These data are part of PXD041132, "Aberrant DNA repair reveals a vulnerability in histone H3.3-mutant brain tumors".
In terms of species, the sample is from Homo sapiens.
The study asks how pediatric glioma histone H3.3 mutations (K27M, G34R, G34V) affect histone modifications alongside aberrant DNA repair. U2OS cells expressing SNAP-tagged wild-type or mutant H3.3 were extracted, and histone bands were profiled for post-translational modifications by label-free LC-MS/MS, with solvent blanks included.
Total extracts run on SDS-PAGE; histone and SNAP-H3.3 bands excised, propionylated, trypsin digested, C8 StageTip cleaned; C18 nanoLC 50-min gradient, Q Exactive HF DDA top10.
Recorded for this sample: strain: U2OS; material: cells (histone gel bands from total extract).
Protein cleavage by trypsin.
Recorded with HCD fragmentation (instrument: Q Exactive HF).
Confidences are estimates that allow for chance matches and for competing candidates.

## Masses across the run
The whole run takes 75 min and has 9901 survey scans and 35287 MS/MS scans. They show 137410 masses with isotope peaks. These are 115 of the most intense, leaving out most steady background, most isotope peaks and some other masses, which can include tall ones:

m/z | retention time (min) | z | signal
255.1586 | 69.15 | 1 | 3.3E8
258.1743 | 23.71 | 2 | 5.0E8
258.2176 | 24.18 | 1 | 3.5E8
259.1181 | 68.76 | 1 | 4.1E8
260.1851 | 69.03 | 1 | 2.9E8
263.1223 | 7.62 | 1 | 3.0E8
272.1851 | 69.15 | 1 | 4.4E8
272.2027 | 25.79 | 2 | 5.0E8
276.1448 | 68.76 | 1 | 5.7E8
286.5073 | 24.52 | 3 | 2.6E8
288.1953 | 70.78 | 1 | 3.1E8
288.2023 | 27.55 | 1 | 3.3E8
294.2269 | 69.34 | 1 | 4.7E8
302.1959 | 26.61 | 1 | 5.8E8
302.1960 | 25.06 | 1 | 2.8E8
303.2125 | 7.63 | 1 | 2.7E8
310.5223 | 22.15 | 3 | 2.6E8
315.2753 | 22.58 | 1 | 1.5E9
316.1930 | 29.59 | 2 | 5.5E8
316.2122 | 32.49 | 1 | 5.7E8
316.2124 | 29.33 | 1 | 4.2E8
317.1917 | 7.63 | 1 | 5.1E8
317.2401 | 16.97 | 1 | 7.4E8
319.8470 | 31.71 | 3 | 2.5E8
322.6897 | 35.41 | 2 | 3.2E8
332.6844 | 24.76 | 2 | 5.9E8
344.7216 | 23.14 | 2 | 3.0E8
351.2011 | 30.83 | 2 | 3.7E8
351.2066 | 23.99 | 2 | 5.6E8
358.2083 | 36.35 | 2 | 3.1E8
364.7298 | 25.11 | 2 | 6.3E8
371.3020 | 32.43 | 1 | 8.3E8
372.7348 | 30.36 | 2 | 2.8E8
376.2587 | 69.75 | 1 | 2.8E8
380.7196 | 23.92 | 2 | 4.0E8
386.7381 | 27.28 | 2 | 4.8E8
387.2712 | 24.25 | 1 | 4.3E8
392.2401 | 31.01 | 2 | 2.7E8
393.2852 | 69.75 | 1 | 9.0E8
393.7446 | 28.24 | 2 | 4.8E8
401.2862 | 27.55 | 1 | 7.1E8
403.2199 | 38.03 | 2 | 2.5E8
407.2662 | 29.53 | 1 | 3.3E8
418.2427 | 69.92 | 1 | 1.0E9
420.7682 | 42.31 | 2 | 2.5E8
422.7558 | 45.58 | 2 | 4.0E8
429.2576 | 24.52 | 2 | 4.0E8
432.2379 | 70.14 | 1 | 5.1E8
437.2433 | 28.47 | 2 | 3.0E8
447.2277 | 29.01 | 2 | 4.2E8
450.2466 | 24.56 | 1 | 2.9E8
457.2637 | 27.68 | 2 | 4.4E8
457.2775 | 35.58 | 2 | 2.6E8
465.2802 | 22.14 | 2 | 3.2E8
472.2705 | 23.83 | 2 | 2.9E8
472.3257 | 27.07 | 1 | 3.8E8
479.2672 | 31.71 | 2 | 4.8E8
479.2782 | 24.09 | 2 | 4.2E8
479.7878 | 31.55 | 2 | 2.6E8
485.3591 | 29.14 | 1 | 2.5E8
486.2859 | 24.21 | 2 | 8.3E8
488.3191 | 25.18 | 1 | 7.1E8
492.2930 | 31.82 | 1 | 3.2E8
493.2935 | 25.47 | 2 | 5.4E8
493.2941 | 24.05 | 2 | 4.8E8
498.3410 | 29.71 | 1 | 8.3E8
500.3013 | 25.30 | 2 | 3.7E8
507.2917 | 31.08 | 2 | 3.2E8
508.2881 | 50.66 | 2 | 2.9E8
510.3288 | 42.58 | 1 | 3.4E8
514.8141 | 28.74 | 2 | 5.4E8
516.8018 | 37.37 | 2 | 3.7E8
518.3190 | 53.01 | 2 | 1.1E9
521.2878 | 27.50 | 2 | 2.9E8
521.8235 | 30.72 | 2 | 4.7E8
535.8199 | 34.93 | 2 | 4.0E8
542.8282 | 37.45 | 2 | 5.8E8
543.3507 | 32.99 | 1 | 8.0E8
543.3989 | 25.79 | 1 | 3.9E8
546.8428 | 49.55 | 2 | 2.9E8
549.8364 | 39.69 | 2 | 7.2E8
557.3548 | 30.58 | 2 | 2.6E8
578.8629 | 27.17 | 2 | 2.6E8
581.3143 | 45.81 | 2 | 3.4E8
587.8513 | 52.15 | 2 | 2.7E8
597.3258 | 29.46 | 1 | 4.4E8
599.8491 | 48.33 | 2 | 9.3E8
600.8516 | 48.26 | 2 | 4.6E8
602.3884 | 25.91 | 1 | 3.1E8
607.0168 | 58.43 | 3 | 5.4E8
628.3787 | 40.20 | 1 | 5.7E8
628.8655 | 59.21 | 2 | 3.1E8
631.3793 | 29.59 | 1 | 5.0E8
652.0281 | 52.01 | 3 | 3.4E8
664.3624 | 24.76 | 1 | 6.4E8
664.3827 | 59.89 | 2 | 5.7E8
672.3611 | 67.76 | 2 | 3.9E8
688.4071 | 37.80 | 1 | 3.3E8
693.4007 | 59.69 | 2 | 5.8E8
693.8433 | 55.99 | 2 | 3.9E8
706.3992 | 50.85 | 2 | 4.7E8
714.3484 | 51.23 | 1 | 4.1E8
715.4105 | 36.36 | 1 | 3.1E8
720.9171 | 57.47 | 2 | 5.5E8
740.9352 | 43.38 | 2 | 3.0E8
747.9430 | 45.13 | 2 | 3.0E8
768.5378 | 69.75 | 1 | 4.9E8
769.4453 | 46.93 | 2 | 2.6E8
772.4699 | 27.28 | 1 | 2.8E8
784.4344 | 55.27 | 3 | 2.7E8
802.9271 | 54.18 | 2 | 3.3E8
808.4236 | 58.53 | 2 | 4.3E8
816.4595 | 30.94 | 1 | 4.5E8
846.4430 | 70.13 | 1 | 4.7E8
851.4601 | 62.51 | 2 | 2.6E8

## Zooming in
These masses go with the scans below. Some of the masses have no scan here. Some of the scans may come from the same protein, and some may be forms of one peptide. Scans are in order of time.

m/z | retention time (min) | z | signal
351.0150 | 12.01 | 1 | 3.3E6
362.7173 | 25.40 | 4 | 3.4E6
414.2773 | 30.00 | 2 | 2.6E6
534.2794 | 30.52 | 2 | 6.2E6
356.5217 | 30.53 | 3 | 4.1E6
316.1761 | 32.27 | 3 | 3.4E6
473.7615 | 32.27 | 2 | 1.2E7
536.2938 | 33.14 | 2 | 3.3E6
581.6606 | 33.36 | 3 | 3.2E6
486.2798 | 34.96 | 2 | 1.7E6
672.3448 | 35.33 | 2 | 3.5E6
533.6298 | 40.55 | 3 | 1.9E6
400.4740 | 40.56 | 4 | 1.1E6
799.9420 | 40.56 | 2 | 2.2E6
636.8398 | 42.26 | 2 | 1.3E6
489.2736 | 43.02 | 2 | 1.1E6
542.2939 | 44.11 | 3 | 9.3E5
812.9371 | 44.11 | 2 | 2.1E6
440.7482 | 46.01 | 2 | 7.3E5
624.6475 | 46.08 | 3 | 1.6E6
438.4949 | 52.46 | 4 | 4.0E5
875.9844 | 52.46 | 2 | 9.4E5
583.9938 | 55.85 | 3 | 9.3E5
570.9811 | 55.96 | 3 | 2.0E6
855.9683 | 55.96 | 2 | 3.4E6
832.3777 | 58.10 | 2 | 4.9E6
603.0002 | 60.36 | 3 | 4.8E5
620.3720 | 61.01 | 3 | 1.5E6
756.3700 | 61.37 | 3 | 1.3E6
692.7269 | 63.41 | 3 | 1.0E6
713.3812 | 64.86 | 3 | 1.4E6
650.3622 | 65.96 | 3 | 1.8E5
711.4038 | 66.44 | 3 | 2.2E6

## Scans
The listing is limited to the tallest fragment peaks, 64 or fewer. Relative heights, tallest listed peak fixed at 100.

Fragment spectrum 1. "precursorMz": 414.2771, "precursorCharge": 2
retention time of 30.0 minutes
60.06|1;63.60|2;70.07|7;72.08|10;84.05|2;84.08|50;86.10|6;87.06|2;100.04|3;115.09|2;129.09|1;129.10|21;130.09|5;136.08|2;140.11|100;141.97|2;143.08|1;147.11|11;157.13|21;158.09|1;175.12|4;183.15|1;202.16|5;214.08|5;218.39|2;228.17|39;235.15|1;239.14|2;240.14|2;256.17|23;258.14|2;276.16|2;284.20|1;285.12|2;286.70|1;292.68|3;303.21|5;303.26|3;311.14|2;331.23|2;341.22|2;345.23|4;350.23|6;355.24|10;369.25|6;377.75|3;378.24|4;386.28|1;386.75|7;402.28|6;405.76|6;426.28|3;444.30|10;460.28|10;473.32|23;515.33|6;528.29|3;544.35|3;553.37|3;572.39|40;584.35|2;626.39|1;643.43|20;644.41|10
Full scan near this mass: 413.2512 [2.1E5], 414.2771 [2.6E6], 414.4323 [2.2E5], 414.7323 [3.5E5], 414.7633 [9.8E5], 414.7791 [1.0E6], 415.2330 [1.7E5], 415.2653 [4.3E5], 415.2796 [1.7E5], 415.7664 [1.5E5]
Identified fragments: y1 +K = 147.11, y2 +R = 303.21, y3 +V = 402.28, y4 +A = 473.32, y5 +V = 572.39, y5++ = 286.70, y6 +A = 643.43, b2 +K[Propionyl]A = 256.17, b3 +V = 355.24, b4 +A = 426.28, b6++ +VR = 341.22, y1-H2O = 129.10, y1-NH3 = 130.09, y6-NH3 = 626.39, b2-NH3 = 239.14, a1 = 157.13, a2 = 228.17, p-NH3++ = 405.76, imm(V) = 72.08, imm(K-NH3) = 84.08
Rank 1: K[Propionyl]AVAVRK, 0.85; alternatively anything else, 0.15

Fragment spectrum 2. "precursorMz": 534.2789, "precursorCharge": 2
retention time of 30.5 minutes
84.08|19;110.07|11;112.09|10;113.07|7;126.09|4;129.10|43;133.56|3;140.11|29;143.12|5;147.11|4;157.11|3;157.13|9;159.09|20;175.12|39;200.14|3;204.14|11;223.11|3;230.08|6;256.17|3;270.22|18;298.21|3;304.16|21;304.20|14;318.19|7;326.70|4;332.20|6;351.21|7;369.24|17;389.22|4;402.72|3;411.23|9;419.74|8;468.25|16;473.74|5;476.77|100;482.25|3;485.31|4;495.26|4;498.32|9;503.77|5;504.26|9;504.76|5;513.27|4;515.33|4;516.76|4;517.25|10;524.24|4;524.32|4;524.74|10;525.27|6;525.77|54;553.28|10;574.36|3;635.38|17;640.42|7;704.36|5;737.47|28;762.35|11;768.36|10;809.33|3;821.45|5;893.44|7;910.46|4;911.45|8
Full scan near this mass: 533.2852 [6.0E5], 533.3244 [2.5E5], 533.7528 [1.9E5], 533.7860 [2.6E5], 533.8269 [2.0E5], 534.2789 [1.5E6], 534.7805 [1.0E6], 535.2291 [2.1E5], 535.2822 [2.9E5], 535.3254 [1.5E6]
Identified fragments: y1 +R = 175.12, y4++ +HK[Propionyl]R = 326.70, y5++ +W = 419.74, y6++ +N = 476.77, b2 +DN = 230.08, b6 = 893.44, y1-H2O = 157.11, y3-NH3 = 498.32, y4-NH3 = 635.38, y4-NH3++ = 318.19, y5-NH3 = 821.45, y5-NH3++ = 411.23, y6-NH3++ = 468.25, p-NH3++ = 525.77, imm(H) = 110.07, imm(R-NH3) = 112.09, imm(W) = 159.09
Rank 1: DNWHK[Propionyl]RR, 0.90

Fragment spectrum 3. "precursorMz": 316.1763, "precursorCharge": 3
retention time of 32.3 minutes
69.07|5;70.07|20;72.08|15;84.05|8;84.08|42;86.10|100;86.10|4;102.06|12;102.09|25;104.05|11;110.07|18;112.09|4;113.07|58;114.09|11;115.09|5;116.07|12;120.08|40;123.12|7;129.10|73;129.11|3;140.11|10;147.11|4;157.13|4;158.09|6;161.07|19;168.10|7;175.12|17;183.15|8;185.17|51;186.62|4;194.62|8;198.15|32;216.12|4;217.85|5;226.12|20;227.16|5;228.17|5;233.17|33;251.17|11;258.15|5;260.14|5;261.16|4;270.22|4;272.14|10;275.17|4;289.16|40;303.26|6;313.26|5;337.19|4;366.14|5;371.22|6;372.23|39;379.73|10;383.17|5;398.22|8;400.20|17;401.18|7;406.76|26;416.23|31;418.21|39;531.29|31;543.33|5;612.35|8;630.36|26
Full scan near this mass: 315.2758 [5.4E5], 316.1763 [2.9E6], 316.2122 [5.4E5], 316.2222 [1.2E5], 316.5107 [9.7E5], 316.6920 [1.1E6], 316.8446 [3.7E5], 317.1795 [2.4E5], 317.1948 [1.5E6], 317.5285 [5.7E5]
Identified fragments: y1 +R = 175.12, y2 +N = 289.16, y3 +E = 418.21, y4 +I = 531.29, y5 +V = 630.36, y6++ +K = 379.73, b4 = 416.23, y1-NH3 = 158.09, y2-NH3 = 272.14, y3-H2O = 400.20, y3-NH3 = 401.18, y5-H2O = 612.35, y6-NH3++ = 371.22, b4-H2O = 398.22, a2 = 161.07, imm(V) = 72.08, imm(E-H2O) = 84.05, imm(K-NH3) = 84.08, imm(L/I) = 86.10, imm(E) = 102.06, imm(M) = 104.05, imm(R-NH3) = 112.09, imm(R) = 129.11
Rank 1: GMKVIENR, 0.99

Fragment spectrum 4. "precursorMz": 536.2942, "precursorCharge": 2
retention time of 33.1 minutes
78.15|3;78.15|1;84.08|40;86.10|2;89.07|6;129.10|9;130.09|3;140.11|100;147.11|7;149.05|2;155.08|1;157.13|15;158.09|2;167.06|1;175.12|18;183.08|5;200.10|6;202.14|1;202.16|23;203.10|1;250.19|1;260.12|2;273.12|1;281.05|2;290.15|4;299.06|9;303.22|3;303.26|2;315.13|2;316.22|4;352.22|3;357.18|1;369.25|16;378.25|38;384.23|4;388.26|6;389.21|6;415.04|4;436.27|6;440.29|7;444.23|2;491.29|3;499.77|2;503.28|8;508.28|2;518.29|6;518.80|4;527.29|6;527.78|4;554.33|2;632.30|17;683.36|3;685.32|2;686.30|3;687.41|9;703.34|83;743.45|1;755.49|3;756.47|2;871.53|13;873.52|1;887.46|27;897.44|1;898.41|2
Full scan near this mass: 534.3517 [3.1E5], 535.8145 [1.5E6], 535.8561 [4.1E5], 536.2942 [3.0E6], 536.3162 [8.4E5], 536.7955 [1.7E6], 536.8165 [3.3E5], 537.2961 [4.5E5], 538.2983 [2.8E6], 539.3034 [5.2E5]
Identified fragments: y1 +R = 175.12, y2 +D = 290.15, y3 +V = 389.21, y5 +NE = 632.30, y6 +A = 703.34, y7 +K[Propionyl] = 887.46, y7++ = 444.23, b2 +K[Propionyl]K[Propionyl] = 369.25, b3 +A = 440.29, b4 +N = 554.33, b5 +E = 683.36, y1-NH3 = 158.09, y2-NH3 = 273.12, y6-H2O = 685.32, y6-NH3 = 686.30, b2-NH3 = 352.22, a1 = 157.13, p-H2O++ = 527.29, p-NH3++ = 527.78, int ANE = 315.13
Rank 1: K[Propionyl]K[Propionyl]ANEVDR, 0.90

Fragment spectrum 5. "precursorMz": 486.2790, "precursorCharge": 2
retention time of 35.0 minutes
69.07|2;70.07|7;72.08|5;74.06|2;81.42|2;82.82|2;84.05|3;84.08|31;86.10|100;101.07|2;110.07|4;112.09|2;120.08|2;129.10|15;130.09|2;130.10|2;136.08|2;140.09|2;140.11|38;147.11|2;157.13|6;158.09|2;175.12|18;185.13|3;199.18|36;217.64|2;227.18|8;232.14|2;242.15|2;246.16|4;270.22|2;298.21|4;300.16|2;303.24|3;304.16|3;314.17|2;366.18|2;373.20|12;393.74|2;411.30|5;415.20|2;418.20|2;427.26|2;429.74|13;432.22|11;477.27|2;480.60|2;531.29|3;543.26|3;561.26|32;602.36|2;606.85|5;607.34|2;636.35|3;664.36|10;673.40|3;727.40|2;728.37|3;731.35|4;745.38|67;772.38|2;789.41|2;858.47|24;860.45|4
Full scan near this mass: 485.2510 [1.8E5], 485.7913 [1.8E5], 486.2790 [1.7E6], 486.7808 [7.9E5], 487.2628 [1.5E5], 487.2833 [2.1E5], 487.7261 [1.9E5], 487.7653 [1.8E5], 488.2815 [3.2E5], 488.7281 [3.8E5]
Identified fragments: y1 +R = 175.12, y2 +E = 304.16, y3 +Q = 432.22, y4 +E = 561.26, y5 +K[Propionyl] = 745.38, y5++ = 373.20, y6 +L = 858.47, y6++ = 429.74, b2 +IL = 227.18, b3 +K[Propionyl] = 411.30, y1-NH3 = 158.09, y3-NH3 = 415.20, y4-H2O = 543.26, a2 = 199.18, int LK[Propionyl]-CO = 270.22, int LK[Propionyl] = 298.21, int K[Propionyl]E = 314.17, int LK[Propionyl]E = 427.26, imm(E-H2O) = 84.05, imm(L/I) = 86.10, imm(Q) = 101.07, imm(R-NH3) = 112.09
Rank 1: ILK[Propionyl]EQER, 0.90

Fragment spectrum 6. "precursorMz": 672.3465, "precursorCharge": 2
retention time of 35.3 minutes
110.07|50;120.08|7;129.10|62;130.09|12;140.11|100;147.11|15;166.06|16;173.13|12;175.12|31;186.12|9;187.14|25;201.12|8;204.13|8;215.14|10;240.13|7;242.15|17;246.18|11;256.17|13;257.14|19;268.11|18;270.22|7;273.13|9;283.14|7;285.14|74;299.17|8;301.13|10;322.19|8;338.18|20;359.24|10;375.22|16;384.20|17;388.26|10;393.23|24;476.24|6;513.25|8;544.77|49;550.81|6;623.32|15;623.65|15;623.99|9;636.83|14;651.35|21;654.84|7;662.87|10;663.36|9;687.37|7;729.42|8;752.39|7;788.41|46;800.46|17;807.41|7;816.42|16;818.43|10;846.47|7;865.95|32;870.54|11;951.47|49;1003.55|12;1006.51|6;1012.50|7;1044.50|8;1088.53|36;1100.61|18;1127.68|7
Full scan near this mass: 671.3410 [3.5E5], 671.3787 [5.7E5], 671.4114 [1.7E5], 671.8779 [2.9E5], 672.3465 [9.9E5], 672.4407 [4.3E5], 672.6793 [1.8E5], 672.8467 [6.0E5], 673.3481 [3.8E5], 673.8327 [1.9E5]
Identified fragments: y1 +R = 175.12, y2 +Y = 338.18, y4 +K[Propionyl]E = 651.35, y5 +H = 788.41, y6 +Y = 951.47, y6++ = 476.24, y7 +H = 1088.53, y7++ = 544.77, y8++ +K[Propionyl] = 636.83, b2 +AK[Propionyl] = 256.17, b3 +H = 393.23, b7 = 1006.51, b3-H2O = 375.22, imm(H) = 110.07
Rank 1: AK[Propionyl]HYHK[Propionyl]EYR, 0.90

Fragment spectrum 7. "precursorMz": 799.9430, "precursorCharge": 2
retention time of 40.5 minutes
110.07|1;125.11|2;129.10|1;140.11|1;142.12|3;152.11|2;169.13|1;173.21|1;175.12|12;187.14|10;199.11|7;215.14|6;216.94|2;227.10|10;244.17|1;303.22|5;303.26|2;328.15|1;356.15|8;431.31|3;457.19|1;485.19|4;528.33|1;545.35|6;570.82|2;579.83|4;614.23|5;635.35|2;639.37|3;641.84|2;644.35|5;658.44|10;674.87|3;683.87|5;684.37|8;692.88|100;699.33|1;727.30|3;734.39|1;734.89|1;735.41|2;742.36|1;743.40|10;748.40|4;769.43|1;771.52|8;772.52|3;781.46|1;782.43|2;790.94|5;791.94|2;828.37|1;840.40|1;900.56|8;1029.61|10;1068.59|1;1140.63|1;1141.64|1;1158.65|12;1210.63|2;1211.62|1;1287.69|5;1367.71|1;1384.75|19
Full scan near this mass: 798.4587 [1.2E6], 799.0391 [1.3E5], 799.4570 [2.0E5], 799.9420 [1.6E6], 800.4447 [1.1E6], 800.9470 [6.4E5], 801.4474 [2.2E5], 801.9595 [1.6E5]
Identified fragments: y1 +R = 175.12, y2 +K = 303.22, y3 +K = 431.31, y4 +N = 545.35, y5 +L = 658.44, y6 +I = 771.52, y7 +E = 900.56, y8 +E = 1029.61, y9 +E = 1158.65, y9++ = 579.83, y10 +E = 1287.69, y10++ = 644.35, y11 +P = 1384.75, y11++ = 692.88, y12++ +T = 743.40, b2 +LT = 215.14, b6 = 699.33, b7 +E = 828.37, y4-NH3 = 528.33, y9-NH3 = 1141.64, y9-H2O++ = 570.82, y10-H2O++ = 635.35, y11-H2O++ = 683.87, y11-NH3++ = 684.37, y12-NH3++ = 734.89, a2 = 187.14, p-H2O++ = 790.94, int TP = 199.11, int PE = 227.10, int TPE = 328.15, int PEE = 356.15, int TPEE = 457.19, int PEEE = 485.19, int PEEEE = 614.23
Rank 1: LTPEEEEILNKKR, 0.99

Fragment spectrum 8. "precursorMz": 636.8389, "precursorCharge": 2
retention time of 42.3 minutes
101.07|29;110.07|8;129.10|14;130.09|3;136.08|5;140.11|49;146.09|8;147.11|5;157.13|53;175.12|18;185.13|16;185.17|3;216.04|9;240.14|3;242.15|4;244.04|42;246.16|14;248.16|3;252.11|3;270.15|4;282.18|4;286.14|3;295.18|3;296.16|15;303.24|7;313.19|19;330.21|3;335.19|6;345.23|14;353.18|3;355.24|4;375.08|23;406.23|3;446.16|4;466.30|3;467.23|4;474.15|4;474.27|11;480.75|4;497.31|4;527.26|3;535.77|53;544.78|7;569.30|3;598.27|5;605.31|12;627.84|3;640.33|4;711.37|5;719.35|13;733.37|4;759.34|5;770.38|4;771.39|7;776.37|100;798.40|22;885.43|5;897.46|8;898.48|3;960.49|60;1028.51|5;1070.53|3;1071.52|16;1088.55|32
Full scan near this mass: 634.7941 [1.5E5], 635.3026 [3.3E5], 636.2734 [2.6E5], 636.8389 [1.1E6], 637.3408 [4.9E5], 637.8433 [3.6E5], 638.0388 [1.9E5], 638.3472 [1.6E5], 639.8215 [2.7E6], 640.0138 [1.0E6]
Identified fragments: y1 +R = 175.12, y2 +A = 246.16, y3 +V = 345.23, y4 +E = 474.27, y5 +M = 605.31, y6 +N = 719.35, y7 +G = 776.37, y8 +K[Propionyl] = 960.49, y8++ = 480.75, y9 +Q = 1088.55, y9++ = 544.78, b2 +AI = 185.13, b3 +Q = 313.19, b4 +K[Propionyl] = 497.31, y7-NH3 = 759.34, y9-H2O = 1070.53, y9-NH3 = 1071.52, y9-H2O++ = 535.77, b3-H2O = 295.18, b3-NH3 = 296.16, a2 = 157.13, p-H2O++ = 627.84, int IQ = 242.15, imm(Q) = 101.07
Rank 1: AIQK[Propionyl]GNMEVAR, 0.90

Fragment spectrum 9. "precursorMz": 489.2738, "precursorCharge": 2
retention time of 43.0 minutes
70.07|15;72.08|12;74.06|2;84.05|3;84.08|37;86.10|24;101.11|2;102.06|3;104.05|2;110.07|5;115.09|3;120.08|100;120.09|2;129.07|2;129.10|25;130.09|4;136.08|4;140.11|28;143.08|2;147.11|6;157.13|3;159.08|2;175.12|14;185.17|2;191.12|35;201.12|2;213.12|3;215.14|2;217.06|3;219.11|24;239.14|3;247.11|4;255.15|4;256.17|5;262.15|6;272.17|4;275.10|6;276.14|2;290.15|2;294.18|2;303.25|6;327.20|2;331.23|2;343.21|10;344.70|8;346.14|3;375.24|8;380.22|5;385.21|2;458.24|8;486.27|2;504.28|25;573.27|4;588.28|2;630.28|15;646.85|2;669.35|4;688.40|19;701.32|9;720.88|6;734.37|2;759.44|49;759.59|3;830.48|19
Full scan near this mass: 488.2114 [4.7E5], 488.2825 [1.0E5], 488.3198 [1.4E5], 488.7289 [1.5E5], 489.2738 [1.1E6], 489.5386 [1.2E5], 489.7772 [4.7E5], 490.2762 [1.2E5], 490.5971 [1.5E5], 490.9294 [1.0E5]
Identified fragments: y1 +R = 175.12, y2 +S = 262.15, y3 +L = 375.24, y4 +E = 504.28, y5 +K[Propionyl] = 688.40, y5++ = 344.70, y6 +A = 759.44, y6++ = 380.22, y7 +A = 830.48, b2 +FA = 219.11, b3 +A = 290.15, y4-H2O = 486.27, a2 = 191.12, int AA-CO = 115.09, int AA = 143.08, int LS = 201.12, int AK[Propionyl] = 256.17, int AAK[Propionyl] = 327.20, int AK[Propionyl]E = 385.21, imm(E-H2O) = 84.05, imm(L/I) = 86.10, imm(E) = 102.06, imm(F) = 120.08
Rank 1: FAAK[Propionyl]ELSR, 0.90

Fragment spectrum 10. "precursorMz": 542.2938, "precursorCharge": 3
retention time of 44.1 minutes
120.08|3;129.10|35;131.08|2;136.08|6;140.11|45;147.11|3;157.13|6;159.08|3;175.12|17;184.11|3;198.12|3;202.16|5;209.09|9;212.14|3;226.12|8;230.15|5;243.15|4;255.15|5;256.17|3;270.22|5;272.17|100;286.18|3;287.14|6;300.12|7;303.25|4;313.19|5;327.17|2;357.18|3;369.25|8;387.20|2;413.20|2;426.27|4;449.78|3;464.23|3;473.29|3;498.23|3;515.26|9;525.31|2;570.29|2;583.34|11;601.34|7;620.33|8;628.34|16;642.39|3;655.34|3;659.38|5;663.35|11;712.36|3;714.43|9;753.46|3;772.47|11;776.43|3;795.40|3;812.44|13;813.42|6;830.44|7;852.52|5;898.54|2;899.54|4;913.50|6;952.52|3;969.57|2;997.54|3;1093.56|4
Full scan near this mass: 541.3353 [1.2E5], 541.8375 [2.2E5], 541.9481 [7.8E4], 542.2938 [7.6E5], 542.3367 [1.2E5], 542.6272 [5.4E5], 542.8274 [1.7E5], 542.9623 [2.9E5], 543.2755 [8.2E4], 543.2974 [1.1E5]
Identified fragments: y1 +R = 175.12, y2 +P = 272.17, y3 +D = 387.20, y4 +Q = 515.26, y5 +L = 628.34, y7 +TK[Propionyl] = 913.50, b2 +NK = 243.15, b6 = 655.34, b7 +G = 712.36, b8 +T = 813.42, b9 +K[Propionyl] = 997.54, y2-NH3 = 255.15, y4-NH3 = 498.23, y8-H2O = 952.52, b2-NH3 = 226.12, b8-H2O = 795.40, int PSD = 300.12, int KPS = 313.19, int LQD = 357.18, int PSDL = 413.20, int K[Propionyl]LQ = 426.27
Rank 1: NKPSDLGTK[Propionyl]LQDPR, 0.90

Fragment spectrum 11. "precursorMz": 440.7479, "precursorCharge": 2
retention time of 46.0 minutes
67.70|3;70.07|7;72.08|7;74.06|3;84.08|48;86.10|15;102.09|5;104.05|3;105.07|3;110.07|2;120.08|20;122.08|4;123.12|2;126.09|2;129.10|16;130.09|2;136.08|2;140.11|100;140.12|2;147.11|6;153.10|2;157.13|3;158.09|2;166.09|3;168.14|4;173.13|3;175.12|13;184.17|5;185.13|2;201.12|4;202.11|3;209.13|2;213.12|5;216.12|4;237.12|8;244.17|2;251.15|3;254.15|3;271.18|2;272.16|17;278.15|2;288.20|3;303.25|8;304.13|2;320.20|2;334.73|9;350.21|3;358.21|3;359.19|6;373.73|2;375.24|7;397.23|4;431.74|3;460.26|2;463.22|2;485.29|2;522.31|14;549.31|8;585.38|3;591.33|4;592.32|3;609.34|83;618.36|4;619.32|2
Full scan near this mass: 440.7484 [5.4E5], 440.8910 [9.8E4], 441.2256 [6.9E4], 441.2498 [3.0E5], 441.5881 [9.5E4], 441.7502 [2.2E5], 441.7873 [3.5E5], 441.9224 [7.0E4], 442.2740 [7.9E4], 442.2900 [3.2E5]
Identified fragments: y1 +R = 175.12, y2 +L = 288.20, y3 +S = 375.24, y4 +F = 522.31, y5 +S = 609.34, y6++ +K[Propionyl] = 397.23, b2 +SK[Propionyl] = 272.16, b3 +S = 359.19, y1-NH3 = 158.09, y2-NH3 = 271.18, y3-NH3 = 358.21, y5-H2O = 591.33, y5-NH3 = 592.32, b2-H2O = 254.15, a2 = 244.17, p-H2O++ = 431.74, imm(L/I) = 86.10, imm(F) = 120.08
Rank 1: SK[Propionyl]SFSLR, 0.90

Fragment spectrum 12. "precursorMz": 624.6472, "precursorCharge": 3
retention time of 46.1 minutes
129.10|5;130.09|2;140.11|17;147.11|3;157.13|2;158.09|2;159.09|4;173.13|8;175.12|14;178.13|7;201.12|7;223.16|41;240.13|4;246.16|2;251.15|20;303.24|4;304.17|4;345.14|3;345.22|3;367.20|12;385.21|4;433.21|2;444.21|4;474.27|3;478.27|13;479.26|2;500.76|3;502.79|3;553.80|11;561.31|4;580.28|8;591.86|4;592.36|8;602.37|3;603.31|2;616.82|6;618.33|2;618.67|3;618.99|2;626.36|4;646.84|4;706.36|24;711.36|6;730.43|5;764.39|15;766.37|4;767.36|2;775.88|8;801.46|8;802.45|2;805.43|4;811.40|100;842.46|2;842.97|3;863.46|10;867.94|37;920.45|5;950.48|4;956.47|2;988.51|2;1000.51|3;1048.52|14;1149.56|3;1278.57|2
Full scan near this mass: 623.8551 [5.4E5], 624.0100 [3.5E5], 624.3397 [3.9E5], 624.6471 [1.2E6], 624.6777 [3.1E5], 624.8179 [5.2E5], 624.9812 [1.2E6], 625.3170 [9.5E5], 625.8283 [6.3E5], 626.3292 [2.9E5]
Identified fragments: y1 +R = 175.12, y2 +A = 246.16, y3 +V = 345.22, y4 +E = 474.27, y5 +E = 603.31, y6 +Y = 766.37, y8++ +RK[Propionyl] = 553.80, y10++ +AD = 646.84, y11++ +E = 711.36, y12++ +E = 775.88, y13++ +A = 811.40, y14++ +I = 867.94, b2 +HI = 251.15, b5 +AEE = 580.28, y1-NH3 = 158.09, y12-NH3++ = 767.36, a2 = 223.16
Rank 1: HIAEEADRK[Propionyl]YEEVAR, 0.90

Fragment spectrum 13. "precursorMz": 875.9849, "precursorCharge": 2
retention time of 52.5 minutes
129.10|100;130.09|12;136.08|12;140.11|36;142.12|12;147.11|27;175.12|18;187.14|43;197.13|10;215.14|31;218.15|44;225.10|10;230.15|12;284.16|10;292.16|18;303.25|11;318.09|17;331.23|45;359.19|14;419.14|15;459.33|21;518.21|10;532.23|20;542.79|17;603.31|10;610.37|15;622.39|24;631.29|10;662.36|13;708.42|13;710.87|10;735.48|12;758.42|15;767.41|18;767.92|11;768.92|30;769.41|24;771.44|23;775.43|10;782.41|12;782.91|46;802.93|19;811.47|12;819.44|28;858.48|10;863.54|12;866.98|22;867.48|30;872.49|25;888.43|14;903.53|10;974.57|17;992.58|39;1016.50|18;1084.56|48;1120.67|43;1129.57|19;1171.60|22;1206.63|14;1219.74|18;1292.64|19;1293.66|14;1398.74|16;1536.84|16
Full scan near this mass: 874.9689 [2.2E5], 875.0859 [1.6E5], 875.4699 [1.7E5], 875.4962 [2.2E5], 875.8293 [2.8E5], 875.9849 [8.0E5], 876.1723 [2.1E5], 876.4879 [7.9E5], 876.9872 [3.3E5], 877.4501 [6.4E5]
Identified fragments: y1 +K = 147.11, y2 +A = 218.15, y3 +L = 331.23, y4 +K = 459.33, y5 +Y = 622.39, y6 +I = 735.48, y7 +Q = 863.54, y8 +E = 992.58, y9 +K = 1120.67, y10 +V = 1219.74, y10++ = 610.37, y13 +SDD = 1536.84, y13++ = 768.92, y14++ +T = 819.44, b2 +LT = 215.14, b5 +SDD = 532.23, b6 +V = 631.29, b8 +KE = 888.43, b9 +Q = 1016.50, b10 +I = 1129.57, b11 +Y = 1292.64, b12++ +K = 710.87, b13++ +L = 767.41, b14++ +A = 802.93, y1-H2O = 129.10, y1-NH3 = 130.09, y8-H2O = 974.57, b2-H2O = 197.13, b3-H2O = 284.16, a2 = 187.14, p-H2O++ = 866.98, int YK = 292.16, int SDD = 318.09, int TSDD = 419.14, imm(Y) = 136.08, p-H2O++ isotope = 867.48
Rank 1: LTSDDVKEQIYKLAK, 0.99

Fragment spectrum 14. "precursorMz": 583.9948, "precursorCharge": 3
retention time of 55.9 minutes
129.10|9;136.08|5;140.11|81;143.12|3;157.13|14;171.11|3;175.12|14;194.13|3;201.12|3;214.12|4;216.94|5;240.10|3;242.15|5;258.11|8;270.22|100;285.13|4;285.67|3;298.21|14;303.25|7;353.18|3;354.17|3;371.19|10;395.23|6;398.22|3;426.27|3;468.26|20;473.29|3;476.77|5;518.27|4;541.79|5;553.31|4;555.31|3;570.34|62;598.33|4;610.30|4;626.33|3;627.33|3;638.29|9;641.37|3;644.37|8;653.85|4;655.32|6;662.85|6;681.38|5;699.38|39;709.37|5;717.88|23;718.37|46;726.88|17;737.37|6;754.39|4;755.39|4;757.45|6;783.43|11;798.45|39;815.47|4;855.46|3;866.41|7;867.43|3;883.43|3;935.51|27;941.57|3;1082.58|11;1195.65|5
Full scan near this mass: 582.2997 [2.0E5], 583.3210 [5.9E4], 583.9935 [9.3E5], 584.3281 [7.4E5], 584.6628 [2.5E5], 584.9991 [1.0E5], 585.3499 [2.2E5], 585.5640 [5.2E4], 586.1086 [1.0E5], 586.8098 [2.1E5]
Identified fragments: y1 +R = 175.12, y4 +GLQ = 473.29, y5 +P = 570.34, y5++ = 285.67, y6 +E = 699.38, y7 +V = 798.45, y8 +H = 935.51, y8++ = 468.26, y9 +F = 1082.58, y9++ = 541.79, y10 +L = 1195.65, y10++ = 598.33, y11++ +E = 662.85, y12++ +Q = 726.88, y13++ +I = 783.43, b2 +K[Propionyl]I = 298.21, b3 +Q = 426.27, b4 +E = 555.31, b6 +LF = 815.47, b7++ +H = 476.77, y5-NH3 = 553.31, y11-H2O++ = 653.85, y12-H2O++ = 717.88, y12-NH3++ = 718.37, a1 = 157.13, a2 = 270.22, int GL-CO = 143.12, int GL = 171.11, int QE-H2O = 240.10, int IQ = 242.15, int QE = 258.11, int FH = 285.13, int IQE-H2O = 353.18, int IQE = 371.19, int LFH = 398.22
Rank 1: K[Propionyl]IQELFHVEPGLQR, 0.90

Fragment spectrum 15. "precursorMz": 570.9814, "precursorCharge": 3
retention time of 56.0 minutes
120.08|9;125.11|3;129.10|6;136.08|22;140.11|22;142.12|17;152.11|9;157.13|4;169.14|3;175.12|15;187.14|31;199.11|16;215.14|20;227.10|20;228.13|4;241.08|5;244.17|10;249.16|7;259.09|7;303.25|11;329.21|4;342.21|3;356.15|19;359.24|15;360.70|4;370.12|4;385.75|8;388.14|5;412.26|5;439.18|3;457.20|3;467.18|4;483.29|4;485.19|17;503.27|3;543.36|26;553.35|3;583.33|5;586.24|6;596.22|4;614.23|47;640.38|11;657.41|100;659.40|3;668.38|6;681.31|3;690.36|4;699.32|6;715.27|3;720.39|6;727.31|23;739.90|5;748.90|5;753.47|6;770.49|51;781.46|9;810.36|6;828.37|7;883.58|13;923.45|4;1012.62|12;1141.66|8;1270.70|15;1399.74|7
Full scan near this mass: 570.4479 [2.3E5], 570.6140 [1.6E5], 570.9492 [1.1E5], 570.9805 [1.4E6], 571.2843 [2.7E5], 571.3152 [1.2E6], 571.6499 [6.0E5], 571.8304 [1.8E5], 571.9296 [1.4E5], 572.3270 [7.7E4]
Relative to scan 7, the neutral mass is about 112.05 Da heavier. The peaks in common include that scan's b2, b6, b7 and y1. Moved by the same mass: that scan's y3 to 543.36, y4 to 657.41, y5 to 770.49, y6 to 883.58, y7 to 1012.62.
Identified fragments: y1 +R = 175.12, y2 +K[Propionyl] = 359.24, y3 +K[Propionyl] = 543.36, y4 +N = 657.41, y4++ = 329.21, y5 +L = 770.49, y5++ = 385.75, y6 +I = 883.58, y7 +E = 1012.62, y8 +E = 1141.66, y9 +E = 1270.70, y10 +E = 1399.74, y11++ +P = 748.90, b2 +LT = 215.14, b6 = 699.32, b7 +E = 828.37, y2-NH3 = 342.21, y4-NH3 = 640.38, y5-NH3 = 753.47, y11-H2O++ = 739.90, b6-H2O = 681.31, b7-H2O = 810.36, b8-H2O = 923.45, a2 = 187.14, int TP = 199.11, int PE = 227.10, int LN = 228.13, int EE-H2O = 241.08, int EE = 259.09, int PEE = 356.15, int EEE-H2O = 370.12, int EEE = 388.14, int LNK[Propionyl] = 412.26, int TPEE = 457.20, int NK[Propionyl]K[Propionyl] = 483.29, int PEEE = 485.19, int PEEEE = 614.23, int PEEEEI = 727.31
Rank 1: LTPEEEEILNK[Propionyl]K[Propionyl]R, 0.90

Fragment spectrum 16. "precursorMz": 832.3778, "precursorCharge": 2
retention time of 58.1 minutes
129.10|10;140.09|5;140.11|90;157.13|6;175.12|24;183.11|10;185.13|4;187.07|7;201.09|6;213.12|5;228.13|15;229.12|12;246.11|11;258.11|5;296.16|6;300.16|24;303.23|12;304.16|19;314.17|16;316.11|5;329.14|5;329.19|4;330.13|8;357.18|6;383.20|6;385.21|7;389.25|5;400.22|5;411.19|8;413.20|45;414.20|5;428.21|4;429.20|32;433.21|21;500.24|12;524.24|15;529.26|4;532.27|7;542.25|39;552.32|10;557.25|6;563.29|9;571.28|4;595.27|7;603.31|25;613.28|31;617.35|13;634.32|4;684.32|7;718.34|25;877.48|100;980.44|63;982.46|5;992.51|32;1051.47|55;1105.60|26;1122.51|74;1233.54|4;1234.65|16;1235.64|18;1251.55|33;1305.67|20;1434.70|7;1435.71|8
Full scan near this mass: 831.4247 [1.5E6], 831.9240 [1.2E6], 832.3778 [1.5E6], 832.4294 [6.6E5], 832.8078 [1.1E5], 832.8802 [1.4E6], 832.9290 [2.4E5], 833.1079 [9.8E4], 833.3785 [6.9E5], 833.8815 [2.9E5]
Identified fragments: -
Rank 1: no peptide assigned

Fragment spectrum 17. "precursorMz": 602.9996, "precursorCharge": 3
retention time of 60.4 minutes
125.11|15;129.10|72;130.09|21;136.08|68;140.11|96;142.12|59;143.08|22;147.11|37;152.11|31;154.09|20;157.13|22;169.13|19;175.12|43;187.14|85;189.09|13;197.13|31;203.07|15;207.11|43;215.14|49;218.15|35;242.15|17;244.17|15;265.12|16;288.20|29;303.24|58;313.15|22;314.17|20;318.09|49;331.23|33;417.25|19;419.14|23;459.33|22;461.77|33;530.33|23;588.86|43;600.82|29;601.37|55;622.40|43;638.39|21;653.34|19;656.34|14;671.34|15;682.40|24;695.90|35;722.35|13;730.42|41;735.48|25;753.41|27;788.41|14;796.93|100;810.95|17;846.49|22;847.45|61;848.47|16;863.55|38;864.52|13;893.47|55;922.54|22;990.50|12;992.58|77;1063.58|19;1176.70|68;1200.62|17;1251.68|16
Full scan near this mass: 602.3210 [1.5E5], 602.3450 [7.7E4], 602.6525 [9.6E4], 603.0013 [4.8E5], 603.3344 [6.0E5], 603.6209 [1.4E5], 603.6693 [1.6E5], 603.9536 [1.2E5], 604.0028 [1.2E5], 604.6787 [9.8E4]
Compared with scan 13, this peptide measures about 56.02 Da heavier. The peaks in common include that scan's b2, y1, y2, y3, y4, y5, y6 and y8. Shifted by that mass, divided by the ion's charge: that scan's y9 to 1176.70, y10++ to 638.39, y13++ to 796.93, y14++ to 847.45.
Identified fragments: y1 +K = 147.11, y2 +A = 218.15, y3 +L = 331.23, y4 +K = 459.33, y5 +Y = 622.40, y6 +I = 735.48, y8 +EQ = 992.58, y9 +K[Propionyl] = 1176.70, y9++ = 588.86, y10++ +V = 638.39, y11++ +D = 695.90, y12++ +D = 753.41, y13++ +S = 796.93, y14++ +T = 847.45, b2 +LT = 215.14, y1-H2O = 129.10, y1-NH3 = 130.09, y13-NH3++ = 788.41, b2-H2O = 197.13, a2 = 187.14, int TS = 189.09, int SD = 203.07, int QI = 242.15, int K[Propionyl]E = 314.17, int SDD = 318.09, int TSDD = 419.14, imm(Y) = 136.08
Rank 1: LTSDDVK[Propionyl]EQIYKLAK, 0.90

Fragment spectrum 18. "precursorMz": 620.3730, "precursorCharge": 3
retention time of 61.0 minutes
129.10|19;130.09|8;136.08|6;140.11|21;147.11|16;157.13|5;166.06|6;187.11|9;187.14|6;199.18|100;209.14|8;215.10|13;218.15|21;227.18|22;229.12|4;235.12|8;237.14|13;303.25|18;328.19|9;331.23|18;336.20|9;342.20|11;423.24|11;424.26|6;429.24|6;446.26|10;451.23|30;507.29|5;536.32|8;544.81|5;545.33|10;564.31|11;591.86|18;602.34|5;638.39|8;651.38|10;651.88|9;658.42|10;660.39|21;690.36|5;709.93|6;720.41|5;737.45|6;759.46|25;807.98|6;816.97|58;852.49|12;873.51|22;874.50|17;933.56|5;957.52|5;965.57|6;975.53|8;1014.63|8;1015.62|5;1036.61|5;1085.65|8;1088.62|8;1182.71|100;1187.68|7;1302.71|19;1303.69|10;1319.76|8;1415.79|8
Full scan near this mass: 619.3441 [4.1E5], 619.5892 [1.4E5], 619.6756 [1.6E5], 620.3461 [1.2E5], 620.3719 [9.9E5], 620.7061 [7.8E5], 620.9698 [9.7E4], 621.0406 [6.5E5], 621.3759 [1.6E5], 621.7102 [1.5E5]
Identified fragments: y1 +K = 147.11, y2 +A = 218.15, y3 +I = 331.23, y4 +D = 446.26, y5 +V = 545.33, y6 +L = 658.42, y7 +T = 759.46, y9 +AK[Propionyl] = 1014.63, y10 +A = 1085.65, y11 +P = 1182.71, y11++ = 591.86, y12 +H = 1319.76, y12++ = 660.39, y13++ +V = 709.93, y15++ +DV = 816.97, y16++ +L = 873.51, b2 +LL = 227.18, b3 +D = 342.20, y1-H2O = 129.10, y1-NH3 = 130.09, y4-NH3 = 429.24, y12-H2O++ = 651.38, y12-NH3++ = 651.88, y15-H2O++ = 807.98, a2 = 199.18, int DV-CO = 187.11, int VH-CO = 209.14, int DV = 215.10, int LD = 229.12, int HP = 235.12, int VH = 237.14, int LDV = 328.19, int VVH = 336.20, int PAAK[Propionyl] = 424.26, int DVVH = 451.23, int PAAK[Propionyl]TL = 638.39
Rank 1: LLDVVHPAAK[Propionyl]TLVDIAK, 0.85; alternatively anything else, 0.15

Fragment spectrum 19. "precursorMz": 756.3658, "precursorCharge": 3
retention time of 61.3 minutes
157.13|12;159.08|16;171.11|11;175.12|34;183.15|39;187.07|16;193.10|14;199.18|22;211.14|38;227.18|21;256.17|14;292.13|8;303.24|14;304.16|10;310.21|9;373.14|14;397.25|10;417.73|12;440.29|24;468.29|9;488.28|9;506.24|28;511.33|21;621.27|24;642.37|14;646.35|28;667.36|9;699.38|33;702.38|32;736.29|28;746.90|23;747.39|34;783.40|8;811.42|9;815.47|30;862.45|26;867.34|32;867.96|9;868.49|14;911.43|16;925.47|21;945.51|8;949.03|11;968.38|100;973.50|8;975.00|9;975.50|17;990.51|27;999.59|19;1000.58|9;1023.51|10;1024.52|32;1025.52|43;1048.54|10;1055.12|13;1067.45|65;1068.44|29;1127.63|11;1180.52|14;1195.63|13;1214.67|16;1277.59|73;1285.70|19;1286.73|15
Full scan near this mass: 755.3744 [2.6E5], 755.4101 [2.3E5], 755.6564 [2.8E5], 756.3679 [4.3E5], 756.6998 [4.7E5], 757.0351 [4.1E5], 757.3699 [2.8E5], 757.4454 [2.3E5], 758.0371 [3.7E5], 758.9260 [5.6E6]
Identified fragments: y1 +R = 175.12, y2 +E = 304.16, y4 +AM = 506.24, y5 +D = 621.27, y6 +D = 736.29, y7 +M = 867.34, y8 +T = 968.38, y9 +V = 1067.45, y11 +PL = 1277.59, b2 +AK[Propionyl] = 256.17, b3 +K[Propionyl] = 440.29, b4 +A = 511.33, b5 +M = 642.37, b6 +G = 699.38, b7 +Y = 862.45, b8 +Q = 990.51, b8-NH3 = 973.50, int DA-CO = 159.08, int PL-CO = 183.15, int DA = 187.07, int PL = 211.14, int YQ = 292.13, int PLV = 310.21
Rank 1: AK[Propionyl]K[Propionyl]AMGYQPLVTMDDAMER, 0.85; alternatively anything else, 0.15

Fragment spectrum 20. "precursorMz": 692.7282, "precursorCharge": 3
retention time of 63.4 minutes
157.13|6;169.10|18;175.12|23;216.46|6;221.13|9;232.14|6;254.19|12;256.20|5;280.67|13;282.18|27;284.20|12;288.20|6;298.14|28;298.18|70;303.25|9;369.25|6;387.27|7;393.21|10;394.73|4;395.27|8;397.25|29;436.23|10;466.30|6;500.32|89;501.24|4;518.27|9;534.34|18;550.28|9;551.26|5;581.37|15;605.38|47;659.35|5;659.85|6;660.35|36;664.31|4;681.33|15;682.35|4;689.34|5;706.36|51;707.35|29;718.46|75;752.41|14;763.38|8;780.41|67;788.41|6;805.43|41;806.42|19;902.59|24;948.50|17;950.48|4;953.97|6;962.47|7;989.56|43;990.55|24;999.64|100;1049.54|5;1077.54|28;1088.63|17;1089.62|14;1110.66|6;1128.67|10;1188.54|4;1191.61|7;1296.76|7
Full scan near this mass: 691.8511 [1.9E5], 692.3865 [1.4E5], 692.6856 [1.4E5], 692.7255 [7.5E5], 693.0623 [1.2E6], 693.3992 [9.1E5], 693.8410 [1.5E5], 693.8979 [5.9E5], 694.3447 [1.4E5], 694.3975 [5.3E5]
Identified fragments: y1 +R = 175.12, y2 +I = 288.20, y3 +V = 387.27, y4 +F = 534.34, y5 +A = 605.38, y6 +L = 718.46, y7 +K[Propionyl] = 902.59, y8 +P = 999.64, y8++ = 500.32, y9 +E = 1128.67, b5 = 518.27, b6 +Y = 681.33, b7 +V = 780.41, b9 +PA = 948.50, b10 +E = 1077.54, b5-NH3 = 501.24, b6-NH3 = 664.31, b7-NH3 = 763.38, a7 = 752.41, a10 = 1049.54, int PA = 169.10, int PK[Propionyl]-CO = 254.19, int PK[Propionyl] = 282.18, int PAE = 298.14, int K[Propionyl]LA = 369.25, int PK[Propionyl]L = 395.27, int PK[Propionyl]LA = 466.30
Rank 1: KAGNFYVPAEPK[Propionyl]LAFVIR, 0.90

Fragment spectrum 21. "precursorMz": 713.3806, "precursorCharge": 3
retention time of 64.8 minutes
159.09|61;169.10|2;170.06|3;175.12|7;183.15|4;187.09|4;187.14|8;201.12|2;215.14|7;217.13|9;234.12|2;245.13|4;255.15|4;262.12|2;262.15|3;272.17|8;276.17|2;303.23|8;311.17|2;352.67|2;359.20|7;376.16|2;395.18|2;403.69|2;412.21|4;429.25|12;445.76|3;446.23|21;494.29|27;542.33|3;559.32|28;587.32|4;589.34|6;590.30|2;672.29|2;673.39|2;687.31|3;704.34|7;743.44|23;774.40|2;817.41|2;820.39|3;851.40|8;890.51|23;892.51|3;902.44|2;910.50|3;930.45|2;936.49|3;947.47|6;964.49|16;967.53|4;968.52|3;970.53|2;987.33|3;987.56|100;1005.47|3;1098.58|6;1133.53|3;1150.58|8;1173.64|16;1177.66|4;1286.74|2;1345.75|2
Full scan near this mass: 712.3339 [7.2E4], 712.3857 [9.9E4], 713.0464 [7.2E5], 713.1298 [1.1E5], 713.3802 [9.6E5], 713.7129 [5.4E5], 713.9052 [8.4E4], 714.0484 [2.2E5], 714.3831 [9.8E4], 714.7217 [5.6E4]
Identified fragments: y1 +R = 175.12, y2 +P = 272.17, y3 +S = 359.20, y4 +S = 446.23, y5 +L = 559.32, y6 +K[Propionyl] = 743.44, y7 +F = 890.51, y7++ = 445.76, y8 +P = 987.56, y8++ = 494.29, y9 +W = 1173.64, y9++ = 587.32, y10 +L = 1286.74, b2 +FK = 276.17, b5 +EAN = 590.30, b6 +N = 704.34, b6++ = 352.67, b7 +F = 851.40, b8 +L = 964.49, b9 +W = 1150.58, y2-NH3 = 255.15, y8-NH3 = 970.53, b6-NH3 = 687.31, b8-NH3 = 947.47, b9-NH3 = 1133.53, int LS = 201.12, int PF-CO = 217.13, int NF-CO = 234.12, int PF = 245.13, int NF = 262.12, int NNF = 376.16, int PFK[Propionyl] = 429.25, int PFK[Propionyl]L = 542.33, imm(W) = 159.09
Rank 1: FKEANNFLWPFK[Propionyl]LSSPR isolated at M+1, 0.90

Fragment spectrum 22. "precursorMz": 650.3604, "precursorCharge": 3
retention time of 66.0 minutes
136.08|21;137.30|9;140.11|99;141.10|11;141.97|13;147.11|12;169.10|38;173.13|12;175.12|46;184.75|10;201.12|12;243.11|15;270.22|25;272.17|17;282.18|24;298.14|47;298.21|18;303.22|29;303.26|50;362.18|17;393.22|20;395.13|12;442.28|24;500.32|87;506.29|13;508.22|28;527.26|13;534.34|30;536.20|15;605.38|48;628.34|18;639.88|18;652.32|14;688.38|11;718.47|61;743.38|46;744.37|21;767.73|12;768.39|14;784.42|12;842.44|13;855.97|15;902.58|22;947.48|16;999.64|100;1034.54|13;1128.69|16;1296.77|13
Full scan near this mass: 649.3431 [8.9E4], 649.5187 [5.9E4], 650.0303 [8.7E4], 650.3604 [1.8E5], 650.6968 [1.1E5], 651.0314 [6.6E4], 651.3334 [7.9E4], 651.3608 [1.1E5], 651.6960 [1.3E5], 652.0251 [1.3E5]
Identified fragments: y1 +R = 175.12, y4 +FVI = 534.34, y5 +A = 605.38, y6 +L = 718.47, y7 +K[Propionyl] = 902.58, y8 +P = 999.64, y8++ = 500.32, y9 +E = 1128.69, y11 +PA = 1296.77, b3 +AGN = 243.11, y11-H2O++ = 639.88, int PAE = 298.14, imm(Y) = 136.08
Rank 1: AGNFYVPAEPK[Propionyl]LAFVIR isolated at M+1, 0.90

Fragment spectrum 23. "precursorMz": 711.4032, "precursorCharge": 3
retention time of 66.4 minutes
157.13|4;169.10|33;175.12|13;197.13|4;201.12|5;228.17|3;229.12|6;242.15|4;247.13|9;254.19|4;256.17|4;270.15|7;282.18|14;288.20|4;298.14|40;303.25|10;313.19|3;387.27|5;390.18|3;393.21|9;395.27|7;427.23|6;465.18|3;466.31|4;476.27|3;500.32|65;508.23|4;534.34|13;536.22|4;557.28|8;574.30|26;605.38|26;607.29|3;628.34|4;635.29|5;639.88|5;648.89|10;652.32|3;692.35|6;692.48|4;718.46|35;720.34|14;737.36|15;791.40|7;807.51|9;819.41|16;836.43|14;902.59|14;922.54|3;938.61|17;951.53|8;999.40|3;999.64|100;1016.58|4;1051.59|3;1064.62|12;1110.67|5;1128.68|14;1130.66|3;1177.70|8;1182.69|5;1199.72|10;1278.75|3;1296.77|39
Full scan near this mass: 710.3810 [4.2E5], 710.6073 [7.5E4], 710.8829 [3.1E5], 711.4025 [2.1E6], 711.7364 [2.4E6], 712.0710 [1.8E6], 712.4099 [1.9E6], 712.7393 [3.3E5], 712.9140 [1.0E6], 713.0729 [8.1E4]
Relative to scan 20, this peptide measures about 56.03 Da heavier. Shared peaks include scan 20's y3, y4, y5, y6, y7, y8, y8++ and y9. Shifted by that mass: that scan's b5 to 574.30, b6 to 737.36, b7 to 836.43.
Identified fragments: y1 +R = 175.12, y2 +I = 288.20, y3 +V = 387.27, y4 +F = 534.34, y5 +A = 605.38, y6 +L = 718.46, y7 +K[Propionyl] = 902.59, y8 +P = 999.64, y8++ = 500.32, y9 +E = 1128.68, y10 +A = 1199.72, y11 +P = 1296.77, y11++ = 648.89, b2 +K[Propionyl]A = 256.17, b3 +G = 313.19, b4 +N = 427.23, b5 +F = 574.30, b6 +Y = 737.36, b7 +V = 836.43, y9-H2O = 1110.67, y10-NH3 = 1182.69, y11-H2O = 1278.75, y11-H2O++ = 639.88, b5-NH3 = 557.28, b6-NH3 = 720.34, b7-NH3 = 819.41, a1 = 157.13, a2 = 228.17, int PA = 169.10, int VP = 197.13, int PK[Propionyl]-CO = 254.19, int PK[Propionyl] = 282.18, int PAE = 298.14, int AGNF = 390.18, int PK[Propionyl]L = 395.27, int PK[Propionyl]LA = 466.31
Rank 1: K[Propionyl]AGNFYVPAEPK[Propionyl]LAFVIR, 0.65; alternatively [Propionyl]-KAGNFYVPAEPK[Propionyl]LAFVIR, 0.25

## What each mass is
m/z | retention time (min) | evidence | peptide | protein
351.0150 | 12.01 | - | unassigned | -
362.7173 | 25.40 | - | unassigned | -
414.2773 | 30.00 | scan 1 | K[Propionyl]AVAVRK | RPS13
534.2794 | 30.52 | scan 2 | DNWHK[Propionyl]RR | RPS8
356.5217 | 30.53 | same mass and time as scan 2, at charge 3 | DNWHK[Propionyl]RR | RPS8
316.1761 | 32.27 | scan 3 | GMKVIENR | TPM4 (or a close relative)
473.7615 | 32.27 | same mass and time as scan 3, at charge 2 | GMKVIENR | TPM4 (or a close relative)
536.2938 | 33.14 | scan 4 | K[Propionyl]K[Propionyl]ANEVDR | PRPS2 (or a close relative)
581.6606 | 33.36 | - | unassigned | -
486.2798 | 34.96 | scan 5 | ILK[Propionyl]EQER | STIP1 (or a close relative)
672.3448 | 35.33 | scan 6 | AK[Propionyl]HYHK[Propionyl]EYR | RPL7
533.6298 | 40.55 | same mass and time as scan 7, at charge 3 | LTPEEEEILNKKR | RPS8
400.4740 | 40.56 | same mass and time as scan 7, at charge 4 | LTPEEEEILNKKR | RPS8
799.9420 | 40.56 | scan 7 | LTPEEEEILNKKR | RPS8
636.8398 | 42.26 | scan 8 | AIQK[Propionyl]GNMEVAR | CHMP1B
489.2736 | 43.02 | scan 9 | FAAK[Propionyl]ELSR | CHMP1B
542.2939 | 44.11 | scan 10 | NKPSDLGTK[Propionyl]LQDPR | STIP1
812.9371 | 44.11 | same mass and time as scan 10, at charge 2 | NKPSDLGTK[Propionyl]LQDPR | STIP1
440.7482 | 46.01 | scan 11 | SK[Propionyl]SFSLR | LIMD2
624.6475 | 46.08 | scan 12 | HIAEEADRK[Propionyl]YEEVAR | TPM4 (or a close relative)
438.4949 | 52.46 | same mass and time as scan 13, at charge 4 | LTSDDVKEQIYKLAK | RPS13
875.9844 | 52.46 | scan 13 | LTSDDVKEQIYKLAK | RPS13
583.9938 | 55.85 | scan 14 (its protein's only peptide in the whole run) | K[Propionyl]IQELFHVEPGLQR | UHRF1 (rests on one peptide)
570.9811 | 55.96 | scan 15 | LTPEEEEILNK[Propionyl]K[Propionyl]R | RPS8
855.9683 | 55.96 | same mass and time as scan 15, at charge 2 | LTPEEEEILNK[Propionyl]K[Propionyl]R | RPS8
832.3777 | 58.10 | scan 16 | unassigned | -
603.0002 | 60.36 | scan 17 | LTSDDVK[Propionyl]EQIYKLAK | RPS13
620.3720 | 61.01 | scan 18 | LLDVVHPAAK[Propionyl]TLVDIAK | CCT7
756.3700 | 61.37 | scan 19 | AK[Propionyl]K[Propionyl]AMGYQPLVTMDDAMER | NSDHL
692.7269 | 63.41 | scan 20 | KAGNFYVPAEPK[Propionyl]LAFVIR | RPL7
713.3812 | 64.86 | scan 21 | FKEANNFLWPFK[Propionyl]LSSPR isolated at M+1 | RPL7
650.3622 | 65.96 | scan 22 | AGNFYVPAEPK[Propionyl]LAFVIR isolated at M+1 | RPL7
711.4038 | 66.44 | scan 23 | K[Propionyl]AGNFYVPAEPK[Propionyl]LAFVIR (site uncertain) | RPL7

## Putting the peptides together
- Scans 1, 13 and 17: 2 peptides of Small ribosomal subunit protein uS15 (RPS13, P62277). These scans cover residues 28-42 and 94-100 of its 151 residues.
- Scans 2, 7 and 15: 2 peptides of Small ribosomal subunit protein eS8 (RPS8, P62241). These scans cover residues 6-12 and 129-141 of its 208 residues.
- Scans 3 and 12: 2 peptides of Tropomyosin alpha-4 chain (TPM4, P67936). These scans cover residues 90-97 and 117-131 of its 248 residues. Each could also come from a close relative.
- Scans 5 and 10: 2 peptides of Stress-induced-phosphoprotein 1 (STIP1, P31948). These scans cover residues 161-174 and 345-351 of its 543 residues. 1 of the peptides could also come from a close relative.
- Scans 6, 20, 21, 22 and 23: 4 peptides of Large ribosomal subunit protein uL30 (RPL7, P18124). These scans cover residues 54-62, 77-94 and 201-217 of its 248 residues.
- Scans 8 and 9: 2 peptides of Charged multivesicular body protein 1b (CHMP1B, Q7LBR1). These scans cover residues 13-20 and 39-49 of its 199 residues.